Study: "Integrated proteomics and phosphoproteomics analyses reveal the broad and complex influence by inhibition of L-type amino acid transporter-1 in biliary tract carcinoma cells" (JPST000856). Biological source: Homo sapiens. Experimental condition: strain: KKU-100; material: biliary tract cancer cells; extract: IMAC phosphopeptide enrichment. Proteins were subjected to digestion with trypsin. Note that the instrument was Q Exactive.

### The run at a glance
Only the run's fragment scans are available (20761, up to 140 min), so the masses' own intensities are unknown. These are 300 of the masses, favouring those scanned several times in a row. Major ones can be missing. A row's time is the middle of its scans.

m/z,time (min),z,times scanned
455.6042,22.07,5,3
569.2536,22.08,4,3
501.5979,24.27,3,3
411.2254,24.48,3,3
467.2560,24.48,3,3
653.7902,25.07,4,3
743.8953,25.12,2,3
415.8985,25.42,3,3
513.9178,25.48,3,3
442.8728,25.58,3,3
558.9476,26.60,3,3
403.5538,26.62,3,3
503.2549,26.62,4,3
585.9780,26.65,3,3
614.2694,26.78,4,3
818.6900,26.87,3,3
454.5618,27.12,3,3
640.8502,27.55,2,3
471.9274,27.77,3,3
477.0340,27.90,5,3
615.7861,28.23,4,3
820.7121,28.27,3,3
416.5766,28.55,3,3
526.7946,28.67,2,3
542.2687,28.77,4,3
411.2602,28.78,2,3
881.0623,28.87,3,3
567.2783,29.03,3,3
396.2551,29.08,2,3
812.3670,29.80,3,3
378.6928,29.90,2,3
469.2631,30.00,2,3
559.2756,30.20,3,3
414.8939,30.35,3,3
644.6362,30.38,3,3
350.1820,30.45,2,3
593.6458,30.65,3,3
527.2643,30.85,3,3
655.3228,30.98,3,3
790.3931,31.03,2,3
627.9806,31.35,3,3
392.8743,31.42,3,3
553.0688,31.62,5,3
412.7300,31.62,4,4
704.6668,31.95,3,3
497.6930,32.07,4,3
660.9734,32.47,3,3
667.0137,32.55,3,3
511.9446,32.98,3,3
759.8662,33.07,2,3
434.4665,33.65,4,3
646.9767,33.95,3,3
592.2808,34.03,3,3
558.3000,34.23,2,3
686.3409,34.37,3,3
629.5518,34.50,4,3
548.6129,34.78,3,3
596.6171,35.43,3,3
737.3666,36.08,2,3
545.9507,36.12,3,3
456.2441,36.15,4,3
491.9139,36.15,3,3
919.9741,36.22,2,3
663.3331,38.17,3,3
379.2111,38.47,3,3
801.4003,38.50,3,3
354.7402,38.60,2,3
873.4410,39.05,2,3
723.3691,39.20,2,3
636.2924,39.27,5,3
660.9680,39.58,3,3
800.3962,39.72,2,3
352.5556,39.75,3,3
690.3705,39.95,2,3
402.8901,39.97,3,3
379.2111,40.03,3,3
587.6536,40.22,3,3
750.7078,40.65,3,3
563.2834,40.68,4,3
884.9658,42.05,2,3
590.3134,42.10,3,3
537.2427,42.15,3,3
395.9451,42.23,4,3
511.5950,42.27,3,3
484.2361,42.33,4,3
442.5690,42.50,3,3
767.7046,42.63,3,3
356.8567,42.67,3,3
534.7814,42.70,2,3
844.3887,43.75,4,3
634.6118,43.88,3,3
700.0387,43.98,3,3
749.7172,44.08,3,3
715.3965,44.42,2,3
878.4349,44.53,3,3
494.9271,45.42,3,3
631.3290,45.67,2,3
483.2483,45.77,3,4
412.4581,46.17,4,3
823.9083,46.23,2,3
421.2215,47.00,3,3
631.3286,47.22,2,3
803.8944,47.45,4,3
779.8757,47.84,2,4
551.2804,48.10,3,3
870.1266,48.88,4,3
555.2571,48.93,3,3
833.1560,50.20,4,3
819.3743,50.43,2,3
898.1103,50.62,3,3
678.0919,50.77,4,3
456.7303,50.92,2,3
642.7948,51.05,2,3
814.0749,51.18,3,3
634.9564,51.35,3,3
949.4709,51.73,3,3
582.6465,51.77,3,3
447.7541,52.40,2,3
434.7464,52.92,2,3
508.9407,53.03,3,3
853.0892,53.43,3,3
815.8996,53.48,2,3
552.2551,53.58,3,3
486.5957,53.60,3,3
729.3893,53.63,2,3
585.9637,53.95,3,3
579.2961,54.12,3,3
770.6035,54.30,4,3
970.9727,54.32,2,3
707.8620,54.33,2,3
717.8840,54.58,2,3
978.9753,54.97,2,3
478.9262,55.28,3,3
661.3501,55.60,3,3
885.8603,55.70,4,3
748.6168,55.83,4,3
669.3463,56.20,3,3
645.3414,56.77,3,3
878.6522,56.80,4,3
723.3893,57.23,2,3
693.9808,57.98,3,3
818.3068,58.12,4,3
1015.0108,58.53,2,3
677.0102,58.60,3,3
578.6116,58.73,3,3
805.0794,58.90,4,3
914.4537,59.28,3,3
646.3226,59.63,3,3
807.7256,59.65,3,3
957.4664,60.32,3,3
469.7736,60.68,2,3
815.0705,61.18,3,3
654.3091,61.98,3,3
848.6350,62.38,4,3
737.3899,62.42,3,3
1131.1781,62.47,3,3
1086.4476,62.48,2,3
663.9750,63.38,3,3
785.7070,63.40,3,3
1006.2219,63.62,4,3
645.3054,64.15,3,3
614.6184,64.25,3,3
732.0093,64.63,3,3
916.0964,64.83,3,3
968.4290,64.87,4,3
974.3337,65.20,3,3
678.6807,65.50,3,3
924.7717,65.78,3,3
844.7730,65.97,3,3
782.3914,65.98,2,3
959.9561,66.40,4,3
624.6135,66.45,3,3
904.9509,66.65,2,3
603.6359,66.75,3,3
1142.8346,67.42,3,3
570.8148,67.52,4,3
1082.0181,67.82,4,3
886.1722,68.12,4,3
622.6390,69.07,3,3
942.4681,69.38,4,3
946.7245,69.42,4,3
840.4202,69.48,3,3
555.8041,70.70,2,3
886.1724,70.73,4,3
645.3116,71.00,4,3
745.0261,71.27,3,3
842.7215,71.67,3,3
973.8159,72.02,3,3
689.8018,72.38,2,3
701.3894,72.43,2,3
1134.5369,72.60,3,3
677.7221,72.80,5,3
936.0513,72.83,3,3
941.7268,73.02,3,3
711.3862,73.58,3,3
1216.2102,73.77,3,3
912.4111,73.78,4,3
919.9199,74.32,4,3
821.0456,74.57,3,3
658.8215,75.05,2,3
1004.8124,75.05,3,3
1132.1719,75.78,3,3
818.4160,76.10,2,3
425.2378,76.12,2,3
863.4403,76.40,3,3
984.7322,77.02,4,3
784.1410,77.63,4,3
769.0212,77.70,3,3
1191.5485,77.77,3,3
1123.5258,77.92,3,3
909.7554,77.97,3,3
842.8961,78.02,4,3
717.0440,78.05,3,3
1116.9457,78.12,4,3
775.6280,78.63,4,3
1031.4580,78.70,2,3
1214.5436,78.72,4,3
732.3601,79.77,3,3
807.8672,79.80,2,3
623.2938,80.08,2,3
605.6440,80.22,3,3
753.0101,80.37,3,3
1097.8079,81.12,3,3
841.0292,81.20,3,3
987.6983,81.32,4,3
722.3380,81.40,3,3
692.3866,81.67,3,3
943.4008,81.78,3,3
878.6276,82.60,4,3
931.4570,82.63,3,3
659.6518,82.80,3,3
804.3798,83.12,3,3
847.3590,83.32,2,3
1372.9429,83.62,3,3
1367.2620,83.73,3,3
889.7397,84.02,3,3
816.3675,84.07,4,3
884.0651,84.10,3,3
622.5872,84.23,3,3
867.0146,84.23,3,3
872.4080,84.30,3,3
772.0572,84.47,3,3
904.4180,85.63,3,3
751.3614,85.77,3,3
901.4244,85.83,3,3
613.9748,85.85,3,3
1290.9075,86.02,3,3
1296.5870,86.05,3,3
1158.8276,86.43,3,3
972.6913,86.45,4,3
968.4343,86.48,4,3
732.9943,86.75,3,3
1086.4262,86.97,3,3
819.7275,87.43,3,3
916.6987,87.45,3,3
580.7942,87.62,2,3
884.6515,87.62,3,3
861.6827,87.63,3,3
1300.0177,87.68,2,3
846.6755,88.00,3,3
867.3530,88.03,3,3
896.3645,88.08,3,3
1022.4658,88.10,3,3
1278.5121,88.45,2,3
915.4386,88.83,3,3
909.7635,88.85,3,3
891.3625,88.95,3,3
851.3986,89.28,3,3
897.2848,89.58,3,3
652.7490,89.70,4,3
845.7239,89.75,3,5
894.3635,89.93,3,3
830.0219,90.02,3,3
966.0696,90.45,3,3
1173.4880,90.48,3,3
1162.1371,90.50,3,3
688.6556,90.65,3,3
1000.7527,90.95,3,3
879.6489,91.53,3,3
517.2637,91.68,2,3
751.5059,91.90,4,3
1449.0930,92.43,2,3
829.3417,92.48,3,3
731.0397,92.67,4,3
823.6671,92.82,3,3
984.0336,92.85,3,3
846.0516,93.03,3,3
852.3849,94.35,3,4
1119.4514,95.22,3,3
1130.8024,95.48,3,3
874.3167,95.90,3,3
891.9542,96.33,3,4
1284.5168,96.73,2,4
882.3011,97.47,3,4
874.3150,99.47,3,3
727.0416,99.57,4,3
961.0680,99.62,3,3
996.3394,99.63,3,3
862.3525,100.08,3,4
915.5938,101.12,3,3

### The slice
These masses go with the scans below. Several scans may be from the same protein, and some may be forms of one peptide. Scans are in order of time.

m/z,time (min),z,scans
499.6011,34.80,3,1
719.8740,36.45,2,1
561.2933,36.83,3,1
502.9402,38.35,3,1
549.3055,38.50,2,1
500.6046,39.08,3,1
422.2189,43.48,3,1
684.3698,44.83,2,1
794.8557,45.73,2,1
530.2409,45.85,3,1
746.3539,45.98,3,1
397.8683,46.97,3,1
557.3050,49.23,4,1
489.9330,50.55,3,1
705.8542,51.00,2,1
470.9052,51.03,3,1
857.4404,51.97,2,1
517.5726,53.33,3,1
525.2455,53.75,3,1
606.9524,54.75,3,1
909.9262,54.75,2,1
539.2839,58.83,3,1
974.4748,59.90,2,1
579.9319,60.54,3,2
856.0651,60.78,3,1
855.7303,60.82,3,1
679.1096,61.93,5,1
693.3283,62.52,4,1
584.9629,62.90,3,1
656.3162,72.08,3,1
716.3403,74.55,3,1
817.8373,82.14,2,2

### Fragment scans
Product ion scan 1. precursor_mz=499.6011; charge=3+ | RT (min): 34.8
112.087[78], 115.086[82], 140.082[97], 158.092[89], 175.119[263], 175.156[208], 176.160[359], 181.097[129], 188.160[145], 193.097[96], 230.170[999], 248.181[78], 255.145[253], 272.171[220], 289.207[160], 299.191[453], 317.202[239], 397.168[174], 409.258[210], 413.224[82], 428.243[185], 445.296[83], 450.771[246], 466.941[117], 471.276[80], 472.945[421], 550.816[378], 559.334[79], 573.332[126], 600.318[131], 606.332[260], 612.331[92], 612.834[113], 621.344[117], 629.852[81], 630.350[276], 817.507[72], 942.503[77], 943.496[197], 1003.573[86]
Best candidate: [TMT6plex]-S[Phospho]PGETSK[TMT6plex]PR, leaning, 80%
From: NSFL1 cofactor p47 (NSFL1C, Q9UNZ2), if the peptide is right
Ion assignments: {"imm R-17": 112.09, "y1-17": 158.09, "y1": 175.12, "intact tag": 230.17, "y2-17": 255.15, "y2": 272.17, "b1": 397.17, "y5^2+": 409.26, "precursor-98^3+": 466.94, "y8^2+": 550.82, "y5": 817.51, "y7": 1003.57}

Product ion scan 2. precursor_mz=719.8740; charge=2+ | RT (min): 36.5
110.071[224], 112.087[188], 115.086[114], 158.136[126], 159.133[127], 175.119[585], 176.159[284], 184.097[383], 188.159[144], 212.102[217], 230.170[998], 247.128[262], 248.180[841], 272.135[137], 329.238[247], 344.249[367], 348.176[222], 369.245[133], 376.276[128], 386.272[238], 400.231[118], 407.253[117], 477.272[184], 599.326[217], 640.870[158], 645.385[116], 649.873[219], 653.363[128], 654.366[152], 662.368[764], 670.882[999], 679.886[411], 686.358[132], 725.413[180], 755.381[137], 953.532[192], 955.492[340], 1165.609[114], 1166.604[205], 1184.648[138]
Best candidate: [TMT6plex]-RSIS[Phospho]SPNVNR, fairly confident, 85% / [TMT6plex]-RSISS[Phospho]PNVNR, doubtful, 10%
The peaks do not settle the modification site.
From: Kinesin-like protein KIF13B (KIF13B, Q9NQT8)
Ion assignments, taking the likeliest candidate: {"imm R-17": 112.09, "y1": 175.12, "intact tag": 230.17, "y2-17": 272.14, "b1": 386.27, "b7-98^2+": 477.27, "y5": 599.33, "precursor-98^2+": 670.88, "y6": 686.36, "y7-98": 755.38, "b7-98": 953.53, "y9-98": 955.49}

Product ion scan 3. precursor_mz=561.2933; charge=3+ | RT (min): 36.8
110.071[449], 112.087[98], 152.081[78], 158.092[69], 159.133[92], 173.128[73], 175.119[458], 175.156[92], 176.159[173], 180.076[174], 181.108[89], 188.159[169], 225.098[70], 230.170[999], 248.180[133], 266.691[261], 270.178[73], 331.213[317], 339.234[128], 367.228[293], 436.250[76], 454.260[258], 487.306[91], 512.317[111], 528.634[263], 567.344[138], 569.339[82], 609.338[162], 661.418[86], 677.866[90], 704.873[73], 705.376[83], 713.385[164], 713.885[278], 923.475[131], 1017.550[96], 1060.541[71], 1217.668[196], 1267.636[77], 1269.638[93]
Best candidate: [TMT6plex]-HSLAS[Phospho]TDEK[TMT6plex]R, tentative, 55% / [TMT6plex]-HSLAST[Phospho]DEK[TMT6plex]R, tentative, 45%
The peaks do not settle the modification site.
From: Prolow-density lipoprotein receptor-related protein 1 (LRP1, Q07954)
Ion assignments, taking the likeliest candidate: {"imm H": 110.07, "imm R-17": 112.09, "y1-17": 158.09, "y1": 175.12, "intact tag": 230.17, "y2^2+": 266.69, "y3^2+": 331.21, "a1": 339.23, "b1": 367.23, "b2-18": 436.25, "b2": 454.26, "internal-EK[TMT6plex]": 487.31, "precursor-98^3+": 528.63, "b3": 567.34, "y9-98^2+": 609.34, "y3": 661.42, "b7-98": 923.48, "y7-98": 1017.55, "y9-98": 1217.67}

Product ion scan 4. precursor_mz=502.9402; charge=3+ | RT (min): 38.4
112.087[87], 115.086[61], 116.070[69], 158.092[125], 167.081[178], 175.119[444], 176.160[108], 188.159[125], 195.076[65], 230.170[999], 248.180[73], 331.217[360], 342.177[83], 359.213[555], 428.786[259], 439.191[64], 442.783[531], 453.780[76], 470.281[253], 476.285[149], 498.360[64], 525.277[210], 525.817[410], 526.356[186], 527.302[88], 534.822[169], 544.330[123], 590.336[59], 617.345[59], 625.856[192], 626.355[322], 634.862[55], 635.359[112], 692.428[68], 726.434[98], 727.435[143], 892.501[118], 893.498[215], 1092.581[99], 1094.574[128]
Best candidate: [TMT6plex]-EPAK[TMT6plex]PS[Phospho]PSR, leaning, 80% / [TMT6plex]-EPAK[TMT6plex]PSPS[Phospho]R, doubtful, 20%
The peaks do not settle the modification site.
From: RalA-binding protein 1 (RALBP1, Q15311)
Ion assignments, taking the likeliest candidate: {"imm R-17": 112.09, "y1-17": 158.09, "y1": 175.12, "intact tag": 230.17, "a1": 331.22, "y3-17": 342.18, "b1": 359.21, "b4^2+": 442.78, "precursor-98^3+": 470.28, "y5-98": 525.28, "b6-98^2+": 525.82, "internal-PAK[TMT6plex]": 526.36, "b3": 527.30}

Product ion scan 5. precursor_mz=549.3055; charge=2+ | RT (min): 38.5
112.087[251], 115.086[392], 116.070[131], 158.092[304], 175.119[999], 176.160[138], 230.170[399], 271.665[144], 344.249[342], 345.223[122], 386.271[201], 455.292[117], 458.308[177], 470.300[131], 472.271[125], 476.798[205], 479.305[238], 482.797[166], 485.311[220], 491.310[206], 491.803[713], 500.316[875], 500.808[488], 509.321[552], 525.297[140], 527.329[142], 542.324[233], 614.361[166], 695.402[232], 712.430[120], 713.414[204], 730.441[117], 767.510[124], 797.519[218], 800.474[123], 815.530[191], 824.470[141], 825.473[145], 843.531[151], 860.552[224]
Best candidate: [TMT6plex]-RSS[Phospho]IGLR, fairly confident, 90% / [TMT6plex]-RS[Phospho]SIGLR, doubtful, 10%
The peaks do not settle the modification site.
From: Cell division cycle-associated 7-like protein (CDCA7L, Q96GN5)
Ion assignments, taking the likeliest candidate: {"imm R-17": 112.09, "y1-17": 158.09, "y1": 175.12, "intact tag": 230.17, "y3": 345.22, "b1": 386.27, "b2-18": 455.29, "y4": 458.31, "precursor-98^2+": 500.32, "y5-98": 527.33, "b3-98": 542.32, "y6-98": 614.36, "b5-98": 712.43}

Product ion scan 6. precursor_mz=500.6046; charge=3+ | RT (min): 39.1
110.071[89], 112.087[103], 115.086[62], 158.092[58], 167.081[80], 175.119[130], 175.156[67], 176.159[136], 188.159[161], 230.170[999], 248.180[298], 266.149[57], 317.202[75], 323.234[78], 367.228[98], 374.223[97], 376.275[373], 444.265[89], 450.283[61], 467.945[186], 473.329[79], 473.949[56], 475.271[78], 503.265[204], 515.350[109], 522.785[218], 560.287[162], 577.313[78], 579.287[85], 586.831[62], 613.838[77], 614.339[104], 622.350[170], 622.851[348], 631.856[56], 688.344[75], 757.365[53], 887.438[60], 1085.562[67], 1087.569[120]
Best candidate: [TMT6plex]-SGEGQS[Phospho]LRK[TMT6plex], confident, 99%
From: Ubiquitin recognition factor in ER-associated degradation protein 1 (UFD1, Q92890)
Ion assignments: {"imm R-17": 112.09, "intact tag": 230.17, "b1": 317.20, "y3^2+": 323.23, "b2": 374.22, "y1": 376.28, "y6-98^2+": 450.28, "precursor-98^3+": 467.95, "a3": 475.27, "b3": 503.27, "y2-17": 515.35, "b4": 560.29, "b5": 688.34, "b6-98": 757.37}

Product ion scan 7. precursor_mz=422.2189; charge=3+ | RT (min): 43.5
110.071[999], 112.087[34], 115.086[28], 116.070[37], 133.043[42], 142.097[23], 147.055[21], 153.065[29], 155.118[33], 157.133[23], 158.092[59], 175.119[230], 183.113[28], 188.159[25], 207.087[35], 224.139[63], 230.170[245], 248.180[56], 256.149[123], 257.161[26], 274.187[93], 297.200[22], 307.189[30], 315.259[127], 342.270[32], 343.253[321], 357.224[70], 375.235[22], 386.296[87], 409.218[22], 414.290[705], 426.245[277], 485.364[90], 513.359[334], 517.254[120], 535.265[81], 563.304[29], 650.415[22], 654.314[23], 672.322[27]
Best candidate: [TMT6plex]-IAVHC[Carbamidomethyl]T[Phospho]VR, confident, 99%
From: Large ribosomal subunit protein uL5 (RPL11, P62913)
Ion assignments: {"imm H": 110.07, "imm R-17": 112.09, "imm C(cam)": 133.04, "y1-17": 158.09, "y1": 175.12, "intact tag": 230.17, "y2-17": 257.16, "y2": 274.19, "a1": 315.26, "b1": 343.25, "y3-98": 357.22, "a2": 386.30, "b2": 414.29, "a3": 485.36, "b3": 513.36, "y4-98": 517.25, "b4": 650.42, "y5-98": 654.31}

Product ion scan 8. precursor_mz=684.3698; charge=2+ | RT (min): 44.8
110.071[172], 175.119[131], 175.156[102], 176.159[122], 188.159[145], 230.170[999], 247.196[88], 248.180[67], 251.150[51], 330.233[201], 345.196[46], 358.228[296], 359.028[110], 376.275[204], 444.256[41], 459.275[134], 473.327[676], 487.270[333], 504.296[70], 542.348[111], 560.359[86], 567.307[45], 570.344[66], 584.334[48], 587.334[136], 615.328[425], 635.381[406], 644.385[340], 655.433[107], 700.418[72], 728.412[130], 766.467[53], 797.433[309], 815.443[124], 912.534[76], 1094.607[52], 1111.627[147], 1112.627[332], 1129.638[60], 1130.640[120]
Best candidate: [TMT6plex]-QEQLS[Phospho]PK[TMT6plex], confident, 99%
From: Nuclear receptor coactivator 3 (NCOA3, Q9Y6Q9)
Ion assignments: {"intact tag": 230.17, "a1": 330.23, "b1": 358.23, "y1": 376.28, "a2": 459.28, "y2": 473.33, "b2": 487.27, "y3-98": 542.35, "a3": 587.33, "b3": 615.33, "precursor-98^2+": 635.38, "y4-98": 655.43, "a4": 700.42, "b4": 728.41, "b5-98": 797.43, "y6-98": 912.53}

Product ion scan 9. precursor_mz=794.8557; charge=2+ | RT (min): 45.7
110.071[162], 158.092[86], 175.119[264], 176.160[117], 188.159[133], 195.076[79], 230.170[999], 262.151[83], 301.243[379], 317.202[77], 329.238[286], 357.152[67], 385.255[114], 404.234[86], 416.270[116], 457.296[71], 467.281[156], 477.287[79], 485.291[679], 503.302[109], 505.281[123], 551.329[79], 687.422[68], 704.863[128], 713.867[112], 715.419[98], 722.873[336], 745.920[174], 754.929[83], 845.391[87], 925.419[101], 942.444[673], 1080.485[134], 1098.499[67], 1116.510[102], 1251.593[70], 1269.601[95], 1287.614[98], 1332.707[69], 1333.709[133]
Best candidate: [TMT6plex]-VSSPPNAM[Oxidation]MS[Phospho]SR, tentative, 40% / [TMT6plex]-VSSPPNAMM[Oxidation]S[Phospho]SR, doubtful, 30% / [TMT6plex]-VSS[Phospho]PPNAM[Oxidation]MSSR, doubtful, 15%
The peaks do not settle the modification site.
From: Nuclear receptor coactivator 3 (NCOA3, Q9Y6Q9)
Ion assignments, taking the likeliest candidate: {"y1-17": 158.09, "y1": 175.12, "intact tag": 230.17, "y2": 262.15, "a1": 301.24, "b1": 329.24, "b2": 416.27, "b3-18": 485.29, "b3": 503.30}

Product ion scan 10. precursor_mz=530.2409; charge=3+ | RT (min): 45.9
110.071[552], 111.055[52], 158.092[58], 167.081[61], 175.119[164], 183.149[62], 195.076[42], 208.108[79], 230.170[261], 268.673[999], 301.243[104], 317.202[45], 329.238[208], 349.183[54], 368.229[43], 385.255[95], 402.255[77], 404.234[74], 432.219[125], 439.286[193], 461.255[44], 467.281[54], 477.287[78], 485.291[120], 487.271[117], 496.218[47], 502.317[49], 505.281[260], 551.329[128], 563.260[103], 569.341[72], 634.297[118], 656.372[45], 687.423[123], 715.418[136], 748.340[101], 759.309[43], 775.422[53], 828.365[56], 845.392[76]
Best candidate: [TMT6plex]-VSS[Phospho]PPNAMM[Oxidation]SSR, leaning, 70% / [TMT6plex]-VS[Phospho]SPPNAMM[Oxidation]SSR, doubtful, 15%
The peaks do not settle the modification site.
From: Nuclear receptor coactivator 3 (NCOA3, Q9Y6Q9)
Ion assignments, taking the likeliest candidate: {"y1-17": 158.09, "y1": 175.12, "intact tag": 230.17, "a1": 301.24, "b1": 329.24, "y3": 349.18, "y4-64": 432.22, "b3-98": 485.29, "y4": 496.22, "y5-64": 563.26, "y6-64": 634.30, "y7-64": 748.34, "y8-64": 845.39}

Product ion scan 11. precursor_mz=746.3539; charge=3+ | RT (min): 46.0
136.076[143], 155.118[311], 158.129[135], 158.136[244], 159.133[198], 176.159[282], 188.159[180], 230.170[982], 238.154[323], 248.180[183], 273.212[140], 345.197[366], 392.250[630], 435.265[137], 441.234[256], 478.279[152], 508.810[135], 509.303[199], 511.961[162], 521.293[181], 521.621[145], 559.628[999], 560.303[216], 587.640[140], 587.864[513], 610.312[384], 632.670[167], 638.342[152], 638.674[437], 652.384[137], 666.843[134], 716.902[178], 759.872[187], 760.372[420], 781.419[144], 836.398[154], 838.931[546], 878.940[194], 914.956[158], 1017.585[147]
Best candidate: [TMT6plex]-DK[TMT6plex]K[TMT6plex]DEEEDM[Oxidation]S[Phospho]LD, fairly confident, 90%
From: Proteasomal ubiquitin receptor ADRM1 (ADRM1, Q16186)
Ion assignments: {"intact tag": 230.17, "b1": 345.20, "b4^2+": 587.86, "b5^2+": 652.38}

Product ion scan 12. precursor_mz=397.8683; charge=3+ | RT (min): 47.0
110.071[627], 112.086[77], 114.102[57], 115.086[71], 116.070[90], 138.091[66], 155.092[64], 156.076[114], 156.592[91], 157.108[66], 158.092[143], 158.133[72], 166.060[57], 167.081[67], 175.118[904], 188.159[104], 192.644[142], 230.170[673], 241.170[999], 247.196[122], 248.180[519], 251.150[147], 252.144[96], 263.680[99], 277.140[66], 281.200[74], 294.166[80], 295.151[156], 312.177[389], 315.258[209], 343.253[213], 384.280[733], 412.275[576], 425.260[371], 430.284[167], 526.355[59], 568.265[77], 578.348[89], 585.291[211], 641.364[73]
Best candidate: [TMT6plex]-LS[Phospho]PC[Carbamidomethyl]LHR, confident, 99%
From: Protein FAM117A (FAM117A, Q9C073)
Ion assignments: {"imm H": 110.07, "imm R-17": 112.09, "y2^2+": 156.59, "y1-18": 157.11, "y1-17": 158.09, "y1": 175.12, "intact tag": 230.17, "internal-LH": 251.15, "y2-18": 294.17, "y2-17": 295.15, "y2": 312.18, "a1": 315.26, "b1": 343.25, "b2-98": 412.28, "y3": 425.26, "y4-17": 568.27, "y4": 585.29}

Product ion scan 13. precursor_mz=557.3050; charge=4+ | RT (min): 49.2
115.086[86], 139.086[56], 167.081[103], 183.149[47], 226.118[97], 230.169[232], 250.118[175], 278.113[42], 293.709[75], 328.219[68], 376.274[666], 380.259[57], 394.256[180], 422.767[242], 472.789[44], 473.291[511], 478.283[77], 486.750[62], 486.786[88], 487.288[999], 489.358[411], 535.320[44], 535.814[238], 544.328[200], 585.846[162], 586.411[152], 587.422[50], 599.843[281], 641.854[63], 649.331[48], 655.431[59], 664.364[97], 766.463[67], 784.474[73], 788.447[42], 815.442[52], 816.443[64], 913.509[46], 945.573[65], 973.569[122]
Best candidate: no confident match

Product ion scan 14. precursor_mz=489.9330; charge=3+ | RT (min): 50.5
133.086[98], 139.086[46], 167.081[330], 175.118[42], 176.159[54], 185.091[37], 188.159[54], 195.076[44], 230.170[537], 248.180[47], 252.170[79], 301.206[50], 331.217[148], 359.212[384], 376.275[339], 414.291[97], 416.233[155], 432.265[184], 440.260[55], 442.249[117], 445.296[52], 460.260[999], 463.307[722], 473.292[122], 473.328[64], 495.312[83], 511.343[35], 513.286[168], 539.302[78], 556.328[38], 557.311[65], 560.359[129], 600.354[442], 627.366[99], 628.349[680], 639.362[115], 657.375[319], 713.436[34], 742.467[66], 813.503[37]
Best candidate: [TMT6plex]-ETPAIS[Phospho]PSK[TMT6plex], confident, 99%
From: Isoform 2 of Deoxyuridine 5'-triphosphate nucleotidohydrolase, mitochondrial (DUT, P33316-2) (or a close relative)
Ion assignments: {"internal-PS-18": 167.08, "internal-PS": 185.09, "intact tag": 230.17, "a1": 331.22, "b1": 359.21, "y1": 376.28, "a2": 432.27, "b2-18": 442.25, "y2-18": 445.30, "b2": 460.26, "y2": 463.31, "b3-18": 539.30, "b3": 557.31, "y3": 560.36, "a4": 600.35, "b4": 628.35, "y5-98": 742.47, "y6-98": 813.50}

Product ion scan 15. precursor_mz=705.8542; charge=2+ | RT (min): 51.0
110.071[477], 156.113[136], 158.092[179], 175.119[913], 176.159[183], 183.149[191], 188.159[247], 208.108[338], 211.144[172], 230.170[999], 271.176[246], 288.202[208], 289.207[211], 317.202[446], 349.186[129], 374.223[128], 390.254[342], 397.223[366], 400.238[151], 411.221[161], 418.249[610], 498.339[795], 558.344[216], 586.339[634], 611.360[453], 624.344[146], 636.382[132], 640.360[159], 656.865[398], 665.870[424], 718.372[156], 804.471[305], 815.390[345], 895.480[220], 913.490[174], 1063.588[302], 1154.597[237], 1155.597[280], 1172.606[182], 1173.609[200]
Best candidate: [TMT6plex]-STPAC[Carbamidomethyl]S[Phospho]PILR, confident, 99%
From: Protein Aster-B (GRAMD1B, Q3KR37)
Ion assignments: {"y1-17": 158.09, "y1": 175.12, "internal-PI-28": 183.15, "internal-PI": 211.14, "intact tag": 230.17, "y2-17": 271.18, "y2": 288.20, "a1": 289.21, "b1": 317.20, "a2": 390.25, "b2-18": 400.24, "b2": 418.25, "y4": 498.34, "a4": 558.34, "b4": 586.34, "precursor-98^2+": 656.87, "b6-98": 815.39, "y8-98": 895.48}

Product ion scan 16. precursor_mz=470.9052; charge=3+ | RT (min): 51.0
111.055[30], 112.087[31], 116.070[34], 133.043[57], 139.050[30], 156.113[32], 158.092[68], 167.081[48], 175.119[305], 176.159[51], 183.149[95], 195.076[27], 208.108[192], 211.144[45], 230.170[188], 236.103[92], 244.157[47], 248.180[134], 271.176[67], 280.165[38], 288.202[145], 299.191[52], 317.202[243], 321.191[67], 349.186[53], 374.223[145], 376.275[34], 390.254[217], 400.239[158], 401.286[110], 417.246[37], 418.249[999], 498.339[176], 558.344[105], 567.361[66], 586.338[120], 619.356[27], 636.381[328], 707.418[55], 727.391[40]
Same neutral mass as scan 15, in a different charge state and at about the same time. Shared peaks include that scan's b1, b2, b4, y1, y2 and y4.
Best candidate: [TMT6plex]-STPAC[Carbamidomethyl]S[Phospho]PILR, confident, 99%
From: Protein Aster-B (GRAMD1B, Q3KR37)
Ion assignments: {"imm R-17": 112.09, "imm C(cam)": 133.04, "y1-17": 158.09, "y1": 175.12, "internal-PI-28": 183.15, "internal-PI": 211.14, "intact tag": 230.17, "y2-17": 271.18, "y2": 288.20, "b1": 317.20, "a2": 390.25, "b2-18": 400.24, "y3": 401.29, "b2": 418.25, "y4": 498.34, "a4": 558.34, "y5-98": 567.36, "b4": 586.34, "y6-98": 727.39}

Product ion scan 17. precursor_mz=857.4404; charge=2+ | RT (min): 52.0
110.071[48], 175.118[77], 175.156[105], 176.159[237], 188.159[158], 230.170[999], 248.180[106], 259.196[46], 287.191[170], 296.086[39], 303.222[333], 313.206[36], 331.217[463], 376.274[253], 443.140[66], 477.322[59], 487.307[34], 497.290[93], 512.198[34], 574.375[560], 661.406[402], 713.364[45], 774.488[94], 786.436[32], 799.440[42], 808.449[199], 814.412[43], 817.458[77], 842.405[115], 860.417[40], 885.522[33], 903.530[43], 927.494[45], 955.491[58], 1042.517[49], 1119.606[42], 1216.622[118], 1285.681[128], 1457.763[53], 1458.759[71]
Best candidate: [TMT6plex]-TPS[Phospho]SEEISPTK[TMT6plex], confident, 98%
From: RalA-binding protein 1 (RALBP1, Q15311)
Ion assignments: {"intact tag": 230.17, "a1": 303.22, "b1": 331.22, "y1": 376.27, "y2": 477.32, "b3-98": 497.29, "y3": 574.38, "y4": 661.41, "b5-98": 713.36, "y5": 774.49, "precursor-98^2+": 808.45, "b6-98": 842.41, "y6-18": 885.52, "y6": 903.53, "b7-98": 955.49, "b8-98": 1042.52, "y8": 1119.61, "y10-98": 1285.68}

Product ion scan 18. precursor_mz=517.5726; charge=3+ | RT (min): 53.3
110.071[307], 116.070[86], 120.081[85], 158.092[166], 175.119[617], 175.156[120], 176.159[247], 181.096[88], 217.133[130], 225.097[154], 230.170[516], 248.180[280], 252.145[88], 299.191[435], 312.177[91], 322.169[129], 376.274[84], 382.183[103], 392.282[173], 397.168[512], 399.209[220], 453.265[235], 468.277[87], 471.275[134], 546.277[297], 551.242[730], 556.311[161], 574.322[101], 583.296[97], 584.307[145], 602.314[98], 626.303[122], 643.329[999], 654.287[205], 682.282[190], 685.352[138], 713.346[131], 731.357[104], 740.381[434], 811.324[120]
Best candidate: [TMT6plex]-S[Phospho]PGMEPPFSHR, confident, 99%
From: Telomerase protein component 1 (TEP1, Q99973)
Ion assignments: {"imm H": 110.07, "imm F": 120.08, "y1-17": 158.09, "y1": 175.12, "internal-SH": 225.10, "intact tag": 230.17, "y2": 312.18, "y5^2+": 322.17, "y3-17": 382.18, "b1": 397.17, "y3": 399.21, "b3-98": 453.27, "y4": 546.28, "b3": 551.24, "b4-98": 584.31, "y5-17": 626.30, "y5": 643.33, "a4": 654.29, "b4": 682.28, "b5-98": 713.35, "y6": 740.38, "b5": 811.32}

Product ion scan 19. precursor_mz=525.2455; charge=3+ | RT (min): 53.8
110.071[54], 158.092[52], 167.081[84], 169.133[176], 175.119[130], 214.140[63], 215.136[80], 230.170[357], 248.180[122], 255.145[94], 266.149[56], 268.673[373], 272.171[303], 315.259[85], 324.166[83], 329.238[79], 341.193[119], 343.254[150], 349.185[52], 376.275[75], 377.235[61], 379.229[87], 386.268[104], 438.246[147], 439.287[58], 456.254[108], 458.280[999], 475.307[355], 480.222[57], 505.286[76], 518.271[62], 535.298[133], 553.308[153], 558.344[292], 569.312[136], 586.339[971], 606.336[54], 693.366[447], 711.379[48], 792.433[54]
Best candidate: [TMT6plex]-VSS[Phospho]PPNAMMSSR isolated at M+1, tentative, 40% / [TMT6plex]-VS[Phospho]SPPNAMMSSR isolated at M+1, doubtful, 10%
The peaks do not settle the modification site.
From: Nuclear receptor coactivator 3 (NCOA3, Q9Y6Q9), if the peptide is right
Ion assignments, taking the likeliest candidate: {"y1-17": 158.09, "y1": 175.12, "intact tag": 230.17, "b1": 329.24, "y3": 349.19, "y4": 480.22}

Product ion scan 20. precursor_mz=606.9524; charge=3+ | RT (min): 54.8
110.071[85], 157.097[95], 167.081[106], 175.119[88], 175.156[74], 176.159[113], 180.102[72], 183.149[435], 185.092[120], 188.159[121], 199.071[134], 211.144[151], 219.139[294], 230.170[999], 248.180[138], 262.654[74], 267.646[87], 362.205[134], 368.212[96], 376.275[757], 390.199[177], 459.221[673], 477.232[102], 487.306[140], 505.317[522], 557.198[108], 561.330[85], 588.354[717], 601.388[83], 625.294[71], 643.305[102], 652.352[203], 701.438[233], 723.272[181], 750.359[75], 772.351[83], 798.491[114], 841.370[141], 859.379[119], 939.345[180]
Best candidate: [TMT6plex]-C[Carbamidomethyl]S[Phospho]PSESPLM[Oxidation]EK[TMT6plex], confident, 98%
From: Sodium-dependent phosphate transporter 1 (SLC20A1, Q8WUM9)
Ion assignments: {"internal-PS-28": 157.10, "internal-PS-18": 167.08, "internal-PL-28": 183.15, "internal-PS": 185.09, "internal-PL": 211.14, "intact tag": 230.17, "a1": 362.21, "y1": 376.28, "b1": 390.20, "b2-98": 459.22, "y2-18": 487.31, "y2": 505.32, "b2": 557.20, "y3-64": 588.35, "b4-98": 643.31, "y3": 652.35, "y4-64": 701.44, "b4-18": 723.27, "b5-98": 772.35, "y5-64": 798.49, "b6-98": 859.38, "b6-18": 939.35}

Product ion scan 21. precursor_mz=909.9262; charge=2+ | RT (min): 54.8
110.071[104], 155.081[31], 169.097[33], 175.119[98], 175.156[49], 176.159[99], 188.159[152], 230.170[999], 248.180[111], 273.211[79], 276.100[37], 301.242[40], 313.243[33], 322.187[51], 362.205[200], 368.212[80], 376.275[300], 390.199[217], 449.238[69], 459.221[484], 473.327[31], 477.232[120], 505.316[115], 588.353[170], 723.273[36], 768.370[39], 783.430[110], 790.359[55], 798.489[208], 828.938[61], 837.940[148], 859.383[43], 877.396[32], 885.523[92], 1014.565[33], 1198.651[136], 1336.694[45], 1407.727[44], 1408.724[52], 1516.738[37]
The same neutral mass as scan 20, in a different charge state and at about the same time. A modification may sit on another residue here, which would move the fragments between the two sites. The peaks in common include that scan's b1, y1 and y2.
Best candidate: [TMT6plex]-C[Carbamidomethyl]SPSES[Phospho]PLM[Oxidation]EK[TMT6plex], fairly confident, 95%
From: Sodium-dependent phosphate transporter 1 (SLC20A1, Q8WUM9)
Ion assignments: {"intact tag": 230.17, "a1": 362.21, "y1": 376.28, "b1": 390.20, "a2": 449.24, "b2-18": 459.22, "b2": 477.23, "y2": 505.32, "y3-64": 588.35, "b5": 790.36, "y5-64": 798.49, "b6-98": 859.38}

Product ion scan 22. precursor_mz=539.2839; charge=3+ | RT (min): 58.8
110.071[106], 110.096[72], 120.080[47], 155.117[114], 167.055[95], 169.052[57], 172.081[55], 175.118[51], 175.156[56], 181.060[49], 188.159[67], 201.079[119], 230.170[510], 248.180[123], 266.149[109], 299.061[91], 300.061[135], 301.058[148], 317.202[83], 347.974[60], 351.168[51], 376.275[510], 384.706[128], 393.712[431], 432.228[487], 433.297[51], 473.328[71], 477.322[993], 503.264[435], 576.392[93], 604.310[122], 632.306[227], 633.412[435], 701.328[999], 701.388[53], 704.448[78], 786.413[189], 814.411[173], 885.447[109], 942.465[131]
Best candidate: [TMT6plex]-SDAES[Phospho]LAGVTK[TMT6plex], confident, 99%
From: Tyrosine-protein phosphatase non-receptor type 13 (PTPN13, Q12923)
Ion assignments: {"intact tag": 230.17, "b1": 317.20, "y1": 376.28, "b2": 432.23, "y2": 477.32, "b3": 503.26, "y3": 576.39, "a4": 604.31, "b4": 632.31, "y4": 633.41, "b5-98": 701.33, "y5": 704.45, "b6-98": 814.41, "b7-98": 885.45, "b8-98": 942.47}

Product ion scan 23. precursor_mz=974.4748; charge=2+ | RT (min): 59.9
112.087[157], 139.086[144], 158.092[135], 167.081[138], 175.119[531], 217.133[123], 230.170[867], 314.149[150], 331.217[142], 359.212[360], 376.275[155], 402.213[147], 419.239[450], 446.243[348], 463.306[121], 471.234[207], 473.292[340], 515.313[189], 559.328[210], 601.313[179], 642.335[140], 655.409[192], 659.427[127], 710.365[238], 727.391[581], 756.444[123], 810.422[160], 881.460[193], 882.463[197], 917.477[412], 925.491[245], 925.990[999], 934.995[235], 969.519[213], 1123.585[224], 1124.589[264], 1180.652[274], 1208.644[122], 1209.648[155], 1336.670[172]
Best candidate: [TMT6plex]-ERPDLEAPAPGS[Phospho]PFR, fairly confident, 90%
From: Kinesin-like protein KIF13B (KIF13B, Q9NQT8)
Ion assignments: {"imm R-17": 112.09, "y1-17": 158.09, "y1": 175.12, "intact tag": 230.17, "a1": 331.22, "b1": 359.21, "y3-17": 402.21, "y3": 419.24, "b2": 515.31, "y6-98": 642.34, "b4-17": 710.37, "b4": 727.39, "y8-98": 810.42, "y9-98": 881.46, "y9-98 iso1": 882.46, "precursor-98^2+": 925.49, "b6": 969.52, "y11-98": 1123.59, "y11-98 iso1": 1124.59, "a9": 1180.65, "b9": 1208.64, "b9 iso1": 1209.65}

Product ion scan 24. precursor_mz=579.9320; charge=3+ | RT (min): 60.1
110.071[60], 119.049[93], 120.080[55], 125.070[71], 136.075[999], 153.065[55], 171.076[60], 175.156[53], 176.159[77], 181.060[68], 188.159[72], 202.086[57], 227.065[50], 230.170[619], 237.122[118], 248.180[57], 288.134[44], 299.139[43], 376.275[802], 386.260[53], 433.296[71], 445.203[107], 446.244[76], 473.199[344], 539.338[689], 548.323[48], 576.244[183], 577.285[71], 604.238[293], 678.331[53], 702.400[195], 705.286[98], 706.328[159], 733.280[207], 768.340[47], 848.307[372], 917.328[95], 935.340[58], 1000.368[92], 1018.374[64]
Best candidate: [TMT6plex]-Y[Phospho]MEDSTYYK[TMT6plex], confident, 99%
From: Focal adhesion kinase 1 (PTK2, Q05397)
Ion assignments: {"imm Y": 136.08, "intact tag": 230.17, "y1": 376.28, "a1": 445.20, "b1": 473.20, "y2": 539.34, "a2": 576.24, "b2": 604.24, "y3": 702.40, "a3": 705.29, "b3": 733.28, "b4": 848.31, "b5-18": 917.33, "b5": 935.34, "b6-18": 1018.37}

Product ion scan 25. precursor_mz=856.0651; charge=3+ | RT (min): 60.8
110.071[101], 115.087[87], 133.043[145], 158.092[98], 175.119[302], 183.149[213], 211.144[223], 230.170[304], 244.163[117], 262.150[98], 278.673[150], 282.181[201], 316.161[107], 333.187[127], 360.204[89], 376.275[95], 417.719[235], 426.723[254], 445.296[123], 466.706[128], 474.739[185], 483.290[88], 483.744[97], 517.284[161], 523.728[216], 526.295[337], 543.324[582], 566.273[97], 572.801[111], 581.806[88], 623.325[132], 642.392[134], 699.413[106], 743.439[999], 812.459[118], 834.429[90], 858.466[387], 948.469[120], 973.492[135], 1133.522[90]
Best candidate: [TMT6plex]-TRS[Phospho]YDNLTTAC[Carbamidomethyl]DNTVPLASR isolated at M+2, leaning, 70% / [TMT6plex]-TRSYDNLTT[Phospho]AC[Carbamidomethyl]DN[Deamidated]TVPLASR isolated at M+1, doubtful, 15% / [TMT6plex]-T[Phospho]RSYDNLTTAC[Carbamidomethyl]DNTVPLASR isolated at M+2, doubtful, 15%
From: Phosphatidylinositol-3,5-bisphosphate 3-phosphatase MTMR3 (MTMR3, Q13615)
Ion assignments, taking the likeliest candidate: {"imm C(cam)": 133.04, "y1-17": 158.09, "y1": 175.12, "internal-PL-28": 183.15, "internal-PL": 211.14, "intact tag": 230.17, "b2^2+": 244.16, "y2": 262.15, "b3-98^2+": 278.67, "internal-PLA": 282.18, "y3-17": 316.16, "y3": 333.19, "b4-98^2+": 360.20, "b5-98^2+": 417.72, "b5^2+": 466.71, "b6-98^2+": 474.74, "b6^2+": 523.73, "y5-17": 526.30, "y5": 543.32, "b8-98^2+": 581.81, "y6": 642.39, "y7": 743.44, "b5-98": 834.43, "b6-98": 948.47}

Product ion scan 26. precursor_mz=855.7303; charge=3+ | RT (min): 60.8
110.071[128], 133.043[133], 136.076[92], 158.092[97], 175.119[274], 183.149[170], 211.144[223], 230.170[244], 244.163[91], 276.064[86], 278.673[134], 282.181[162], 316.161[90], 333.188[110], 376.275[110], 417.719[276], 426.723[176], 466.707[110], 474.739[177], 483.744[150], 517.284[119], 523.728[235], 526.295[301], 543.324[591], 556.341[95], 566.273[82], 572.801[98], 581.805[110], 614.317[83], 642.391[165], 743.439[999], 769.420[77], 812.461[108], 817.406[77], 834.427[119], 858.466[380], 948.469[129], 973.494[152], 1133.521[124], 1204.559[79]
Best candidate: [TMT6plex]-TRSYDNLTT[Phospho]AC[Carbamidomethyl]DN[Deamidated]TVPLASR, leaning, 80% / [TMT6plex]-TRS[Phospho]YDNLTTAC[Carbamidomethyl]DNTVPLASR isolated at M+1, doubtful, 10%
From: Phosphatidylinositol-3,5-bisphosphate 3-phosphatase MTMR3 (MTMR3, Q13615)
Ion assignments, taking the likeliest candidate: {"imm C(cam)": 133.04, "imm Y": 136.08, "y1-17": 158.09, "y1": 175.12, "internal-PL-28": 183.15, "internal-PL": 211.14, "intact tag": 230.17, "b2^2+": 244.16, "internal-C[Carbamidomethyl]D": 276.06, "b3-18^2+": 278.67, "internal-PLA": 282.18, "y3-17": 316.16, "y3": 333.19, "b5-18^2+": 417.72, "b5^2+": 426.72, "b6-18^2+": 474.74, "b6^2+": 483.74, "y5-17": 526.30, "y5": 543.32, "b3-18": 556.34, "b8-18^2+": 581.81, "y6": 642.39, "y7": 743.44, "b5-18": 834.43, "y8": 858.47, "b6-18": 948.47, "y9": 973.49, "y10": 1133.52, "y11": 1204.56}

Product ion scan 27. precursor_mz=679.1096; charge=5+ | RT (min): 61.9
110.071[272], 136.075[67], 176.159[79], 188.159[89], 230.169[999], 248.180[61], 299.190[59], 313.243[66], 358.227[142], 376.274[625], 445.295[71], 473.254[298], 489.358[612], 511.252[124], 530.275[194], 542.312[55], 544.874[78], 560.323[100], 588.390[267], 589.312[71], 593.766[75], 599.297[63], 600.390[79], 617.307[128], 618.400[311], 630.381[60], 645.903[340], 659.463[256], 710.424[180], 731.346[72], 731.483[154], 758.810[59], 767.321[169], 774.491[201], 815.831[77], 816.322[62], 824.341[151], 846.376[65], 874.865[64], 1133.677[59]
Best candidate: no reliable match

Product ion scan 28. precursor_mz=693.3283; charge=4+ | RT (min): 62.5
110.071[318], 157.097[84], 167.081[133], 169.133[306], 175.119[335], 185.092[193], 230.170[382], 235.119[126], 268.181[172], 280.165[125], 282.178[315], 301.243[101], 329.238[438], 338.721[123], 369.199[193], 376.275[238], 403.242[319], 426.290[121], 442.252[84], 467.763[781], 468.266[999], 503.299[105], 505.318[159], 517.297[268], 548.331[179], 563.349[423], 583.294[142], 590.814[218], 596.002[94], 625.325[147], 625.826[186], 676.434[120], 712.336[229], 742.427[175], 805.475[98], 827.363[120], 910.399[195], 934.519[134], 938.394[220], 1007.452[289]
Best candidate: [TMT6plex]-VPHLEEVM[Oxidation]SPVTTPT[Phospho]DEDVGHR, leaning, 75% / [TMT6plex]-VPHLEEVM[Oxidation]S[Phospho]PVTTPTDEDVGHR, doubtful, 15%
The peaks do not settle the modification site.
From: Protein Aster-B (GRAMD1B, Q3KR37)
Ion assignments, taking the likeliest candidate: {"imm H": 110.07, "internal-VG": 157.10, "internal-SP-18": 167.08, "y1": 175.12, "internal-SP": 185.09, "intact tag": 230.17, "internal-PH": 235.12, "b3^2+": 282.18, "a1": 301.24, "b1": 329.24, "b4^2+": 338.72, "y3": 369.20, "b5^2+": 403.24, "b2": 426.29, "b6^2+": 467.76, "y4": 468.27, "b7^2+": 517.30, "b3": 563.35, "y5": 583.29, "b8^2+": 590.81, "b9-18^2+": 625.33, "b9-18^2+ iso1": 625.83, "b4": 676.43, "y6": 712.34, "b5": 805.48, "y7": 827.36, "y8-98": 910.40, "b6": 934.52, "y9-98": 1007.45}

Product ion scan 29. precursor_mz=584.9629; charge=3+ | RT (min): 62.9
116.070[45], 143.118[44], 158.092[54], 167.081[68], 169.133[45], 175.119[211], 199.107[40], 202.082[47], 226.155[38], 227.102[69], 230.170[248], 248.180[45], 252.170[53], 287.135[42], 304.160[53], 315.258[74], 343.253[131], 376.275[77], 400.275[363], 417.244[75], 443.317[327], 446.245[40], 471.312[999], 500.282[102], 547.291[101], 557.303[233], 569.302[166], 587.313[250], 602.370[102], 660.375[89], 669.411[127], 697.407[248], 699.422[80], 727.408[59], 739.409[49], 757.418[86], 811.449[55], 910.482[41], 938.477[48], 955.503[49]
Best candidate: [TMT6plex]-LGAPENSGIST[Phospho]LER, leaning, 75% / [TMT6plex]-LGAPENSGIS[Phospho]TLER, doubtful, 25%
The peaks do not settle the modification site.
From: FERM, ARHGEF and pleckstrin domain-containing protein 1 (FARP1, Q9Y4F1)
Ion assignments, taking the likeliest candidate: {"y1-17": 158.09, "y1": 175.12, "internal-PE-28": 199.11, "internal-NS": 202.08, "internal-PE": 227.10, "intact tag": 230.17, "y2-17": 287.14, "y2": 304.16, "a1": 315.26, "b1": 343.25, "b2": 400.28, "y3": 417.24, "a3": 443.32, "b3": 471.31, "y4-98": 500.28, "y5-98": 587.31, "a5": 669.41, "b5": 697.41, "y7-98": 757.42, "b6": 811.45, "b8-17": 938.48, "b8": 955.50}

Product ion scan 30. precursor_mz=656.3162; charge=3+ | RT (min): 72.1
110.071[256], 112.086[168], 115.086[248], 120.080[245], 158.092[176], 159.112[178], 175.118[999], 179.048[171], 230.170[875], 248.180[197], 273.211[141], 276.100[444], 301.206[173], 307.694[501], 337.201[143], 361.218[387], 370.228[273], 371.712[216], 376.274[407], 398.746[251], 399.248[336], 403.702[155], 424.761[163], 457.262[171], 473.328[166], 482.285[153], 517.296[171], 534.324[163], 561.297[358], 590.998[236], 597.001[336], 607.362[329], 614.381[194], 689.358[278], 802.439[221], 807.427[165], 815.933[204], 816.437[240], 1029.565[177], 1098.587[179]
Best candidate: [TMT6plex]-AS[Phospho]FRS[Phospho]LNLQAESVR, confident, 99%
From: Tyrosine-protein phosphatase non-receptor type 13 (PTPN13, Q12923)
Ion assignments: {"imm R-17": 112.09, "imm F": 120.08, "y1-17": 158.09, "y1": 175.12, "intact tag": 230.17, "a1": 273.21, "b1": 301.21, "b4-98^2+": 337.20, "y3": 361.22, "b2-98": 370.23, "b3-98": 517.30, "y5": 561.30, "y6": 689.36, "y7": 802.44, "y9": 1029.57, "y10-98": 1098.59}

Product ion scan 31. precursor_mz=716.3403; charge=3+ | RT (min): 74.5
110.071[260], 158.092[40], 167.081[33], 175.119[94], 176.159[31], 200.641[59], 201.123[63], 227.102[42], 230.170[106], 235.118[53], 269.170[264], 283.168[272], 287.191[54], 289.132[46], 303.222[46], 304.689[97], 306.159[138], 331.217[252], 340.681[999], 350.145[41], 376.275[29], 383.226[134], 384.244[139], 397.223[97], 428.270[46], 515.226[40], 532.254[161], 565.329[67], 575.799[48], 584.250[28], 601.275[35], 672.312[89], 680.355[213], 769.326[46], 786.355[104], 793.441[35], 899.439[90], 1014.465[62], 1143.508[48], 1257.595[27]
Best candidate: [TMT6plex]-TPHDILEDINAS[Phospho]PEMR, confident, 99%
From: Nuclear receptor coactivator 3 (NCOA3, Q9Y6Q9)
Ion assignments: {"imm H": 110.07, "y1-17": 158.09, "y1": 175.12, "internal-PE": 227.10, "intact tag": 230.17, "internal-PH": 235.12, "b3^2+": 283.17, "y2-17": 289.13, "a1": 303.22, "y2": 306.16, "b1": 331.22, "b4^2+": 340.68, "internal-PHD": 350.15, "b5^2+": 397.22, "b2": 428.27, "y4-17": 515.23, "y4": 532.25, "b3": 565.33, "b8^2+": 575.80, "y5-98": 601.28, "y6-98": 672.31, "b4": 680.36, "y7-98": 786.36, "b5": 793.44, "y8-98": 899.44, "y9-98": 1014.47, "y10-98": 1143.51}

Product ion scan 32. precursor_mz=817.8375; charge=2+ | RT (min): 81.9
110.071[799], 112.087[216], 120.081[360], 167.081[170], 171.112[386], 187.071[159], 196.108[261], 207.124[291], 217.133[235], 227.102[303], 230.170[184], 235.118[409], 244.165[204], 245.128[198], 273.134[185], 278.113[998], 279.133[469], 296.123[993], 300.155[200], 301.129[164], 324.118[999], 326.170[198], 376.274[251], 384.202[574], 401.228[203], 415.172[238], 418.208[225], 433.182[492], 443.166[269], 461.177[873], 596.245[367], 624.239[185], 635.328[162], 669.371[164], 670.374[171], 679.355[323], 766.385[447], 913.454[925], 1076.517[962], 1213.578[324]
Best candidate: no confident match

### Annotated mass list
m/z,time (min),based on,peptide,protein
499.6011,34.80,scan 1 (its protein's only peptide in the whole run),[TMT6plex]-S[Phospho]PGETSK[TMT6plex]PR (uncertain),"NSFL1C, if the peptide is right (rests on one peptide)"
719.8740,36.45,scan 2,[TMT6plex]-RSIS[Phospho]SPNVNR (site uncertain),KIF13B
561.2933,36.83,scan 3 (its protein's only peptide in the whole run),[TMT6plex]-HSLAS[Phospho]TDEK[TMT6plex]R (site uncertain),LRP1 (rests on one peptide)
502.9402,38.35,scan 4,[TMT6plex]-EPAK[TMT6plex]PS[Phospho]PSR (site uncertain),RALBP1
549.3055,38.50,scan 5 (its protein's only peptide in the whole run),[TMT6plex]-RSS[Phospho]IGLR (site uncertain),CDCA7L (rests on one peptide)
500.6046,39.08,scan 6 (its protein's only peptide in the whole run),[TMT6plex]-SGEGQS[Phospho]LRK[TMT6plex],UFD1 (rests on one peptide)
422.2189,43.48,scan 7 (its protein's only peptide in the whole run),[TMT6plex]-IAVHC[Carbamidomethyl]T[Phospho]VR,RPL11 (rests on one peptide)
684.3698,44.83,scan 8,[TMT6plex]-QEQLS[Phospho]PK[TMT6plex],NCOA3
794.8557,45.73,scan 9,[TMT6plex]-VSSPPNAM[Oxidation]MS[Phospho]SR (site uncertain),NCOA3
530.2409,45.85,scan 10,[TMT6plex]-VSS[Phospho]PPNAMM[Oxidation]SSR (site uncertain),NCOA3
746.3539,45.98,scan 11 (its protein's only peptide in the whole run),[TMT6plex]-DK[TMT6plex]K[TMT6plex]DEEEDM[Oxidation]S[Phospho]LD,ADRM1 (rests on one peptide)
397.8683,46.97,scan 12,[TMT6plex]-LS[Phospho]PC[Carbamidomethyl]LHR,FAM117A
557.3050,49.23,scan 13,unknown,-
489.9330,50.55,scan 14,[TMT6plex]-ETPAIS[Phospho]PSK[TMT6plex],DUT (or a close relative)
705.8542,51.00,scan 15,[TMT6plex]-STPAC[Carbamidomethyl]S[Phospho]PILR,GRAMD1B
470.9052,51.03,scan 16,[TMT6plex]-STPAC[Carbamidomethyl]S[Phospho]PILR,GRAMD1B
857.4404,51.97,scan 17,[TMT6plex]-TPS[Phospho]SEEISPTK[TMT6plex],RALBP1
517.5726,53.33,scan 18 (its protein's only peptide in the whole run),[TMT6plex]-S[Phospho]PGMEPPFSHR,TEP1 (rests on one peptide)
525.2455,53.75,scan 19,[TMT6plex]-VSS[Phospho]PPNAMMSSR isolated at M+1 (only a guess),"NCOA3, if the peptide is right"
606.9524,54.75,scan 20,[TMT6plex]-C[Carbamidomethyl]S[Phospho]PSESPLM[Oxidation]EK[TMT6plex],SLC20A1
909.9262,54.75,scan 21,[TMT6plex]-C[Carbamidomethyl]SPSES[Phospho]PLM[Oxidation]EK[TMT6plex],SLC20A1
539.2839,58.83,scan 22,[TMT6plex]-SDAES[Phospho]LAGVTK[TMT6plex],PTPN13
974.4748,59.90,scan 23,[TMT6plex]-ERPDLEAPAPGS[Phospho]PFR,KIF13B
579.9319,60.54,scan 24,[TMT6plex]-Y[Phospho]MEDSTYYK[TMT6plex],PTK2
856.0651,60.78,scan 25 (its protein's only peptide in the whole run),[TMT6plex]-TRS[Phospho]YDNLTTAC[Carbamidomethyl]DNTVPLASR isolated at M+2 (modification uncertain),MTMR3 (rests on one peptide)
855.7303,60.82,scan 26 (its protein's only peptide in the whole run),[TMT6plex]-TRSYDNLTT[Phospho]AC[Carbamidomethyl]DN[Deamidated]TVPLASR (modification uncertain),MTMR3 (rests on one peptide)
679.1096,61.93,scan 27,unknown,-
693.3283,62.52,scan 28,[TMT6plex]-VPHLEEVM[Oxidation]SPVTTPT[Phospho]DEDVGHR (site uncertain),GRAMD1B
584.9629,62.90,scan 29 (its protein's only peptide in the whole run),[TMT6plex]-LGAPENSGIST[Phospho]LER (site uncertain),FARP1 (rests on one peptide)
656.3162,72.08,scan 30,[TMT6plex]-AS[Phospho]FRS[Phospho]LNLQAESVR,PTPN13
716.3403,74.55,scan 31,[TMT6plex]-TPHDILEDINAS[Phospho]PEMR,NCOA3
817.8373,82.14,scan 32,unknown,-

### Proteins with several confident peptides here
- Scans 2 and 23: 2 peptides of Kinesin-like protein KIF13B (KIF13B, Q9NQT8). These scans cover residues 1378-1387 and 1633-1647 of its 1826 residues.
- Scans 4 and 17: 2 peptides of RalA-binding protein 1 (RALBP1, Q15311). These scans cover residues 27-37 and 640-648 of its 655 residues.
- Scans 8, 9, 10 and 31: 3 peptides of Nuclear receptor coactivator 3 (NCOA3, Q9Y6Q9). These scans cover residues 203-218, 724-730 and 1328-1339 of its 1424 residues. Scan 19 may belong here too.
- Scans 15, 16 and 28: 2 peptides of Protein Aster-B (GRAMD1B, Q3KR37). These scans cover residues 16-25 and 573-594 of its 738 residues.
- Scans 22 and 30: 2 peptides of Tyrosine-protein phosphatase non-receptor type 13 (PTPN13, Q12923). These scans cover residues 886-899 and 1010-1020 of its 2485 residues.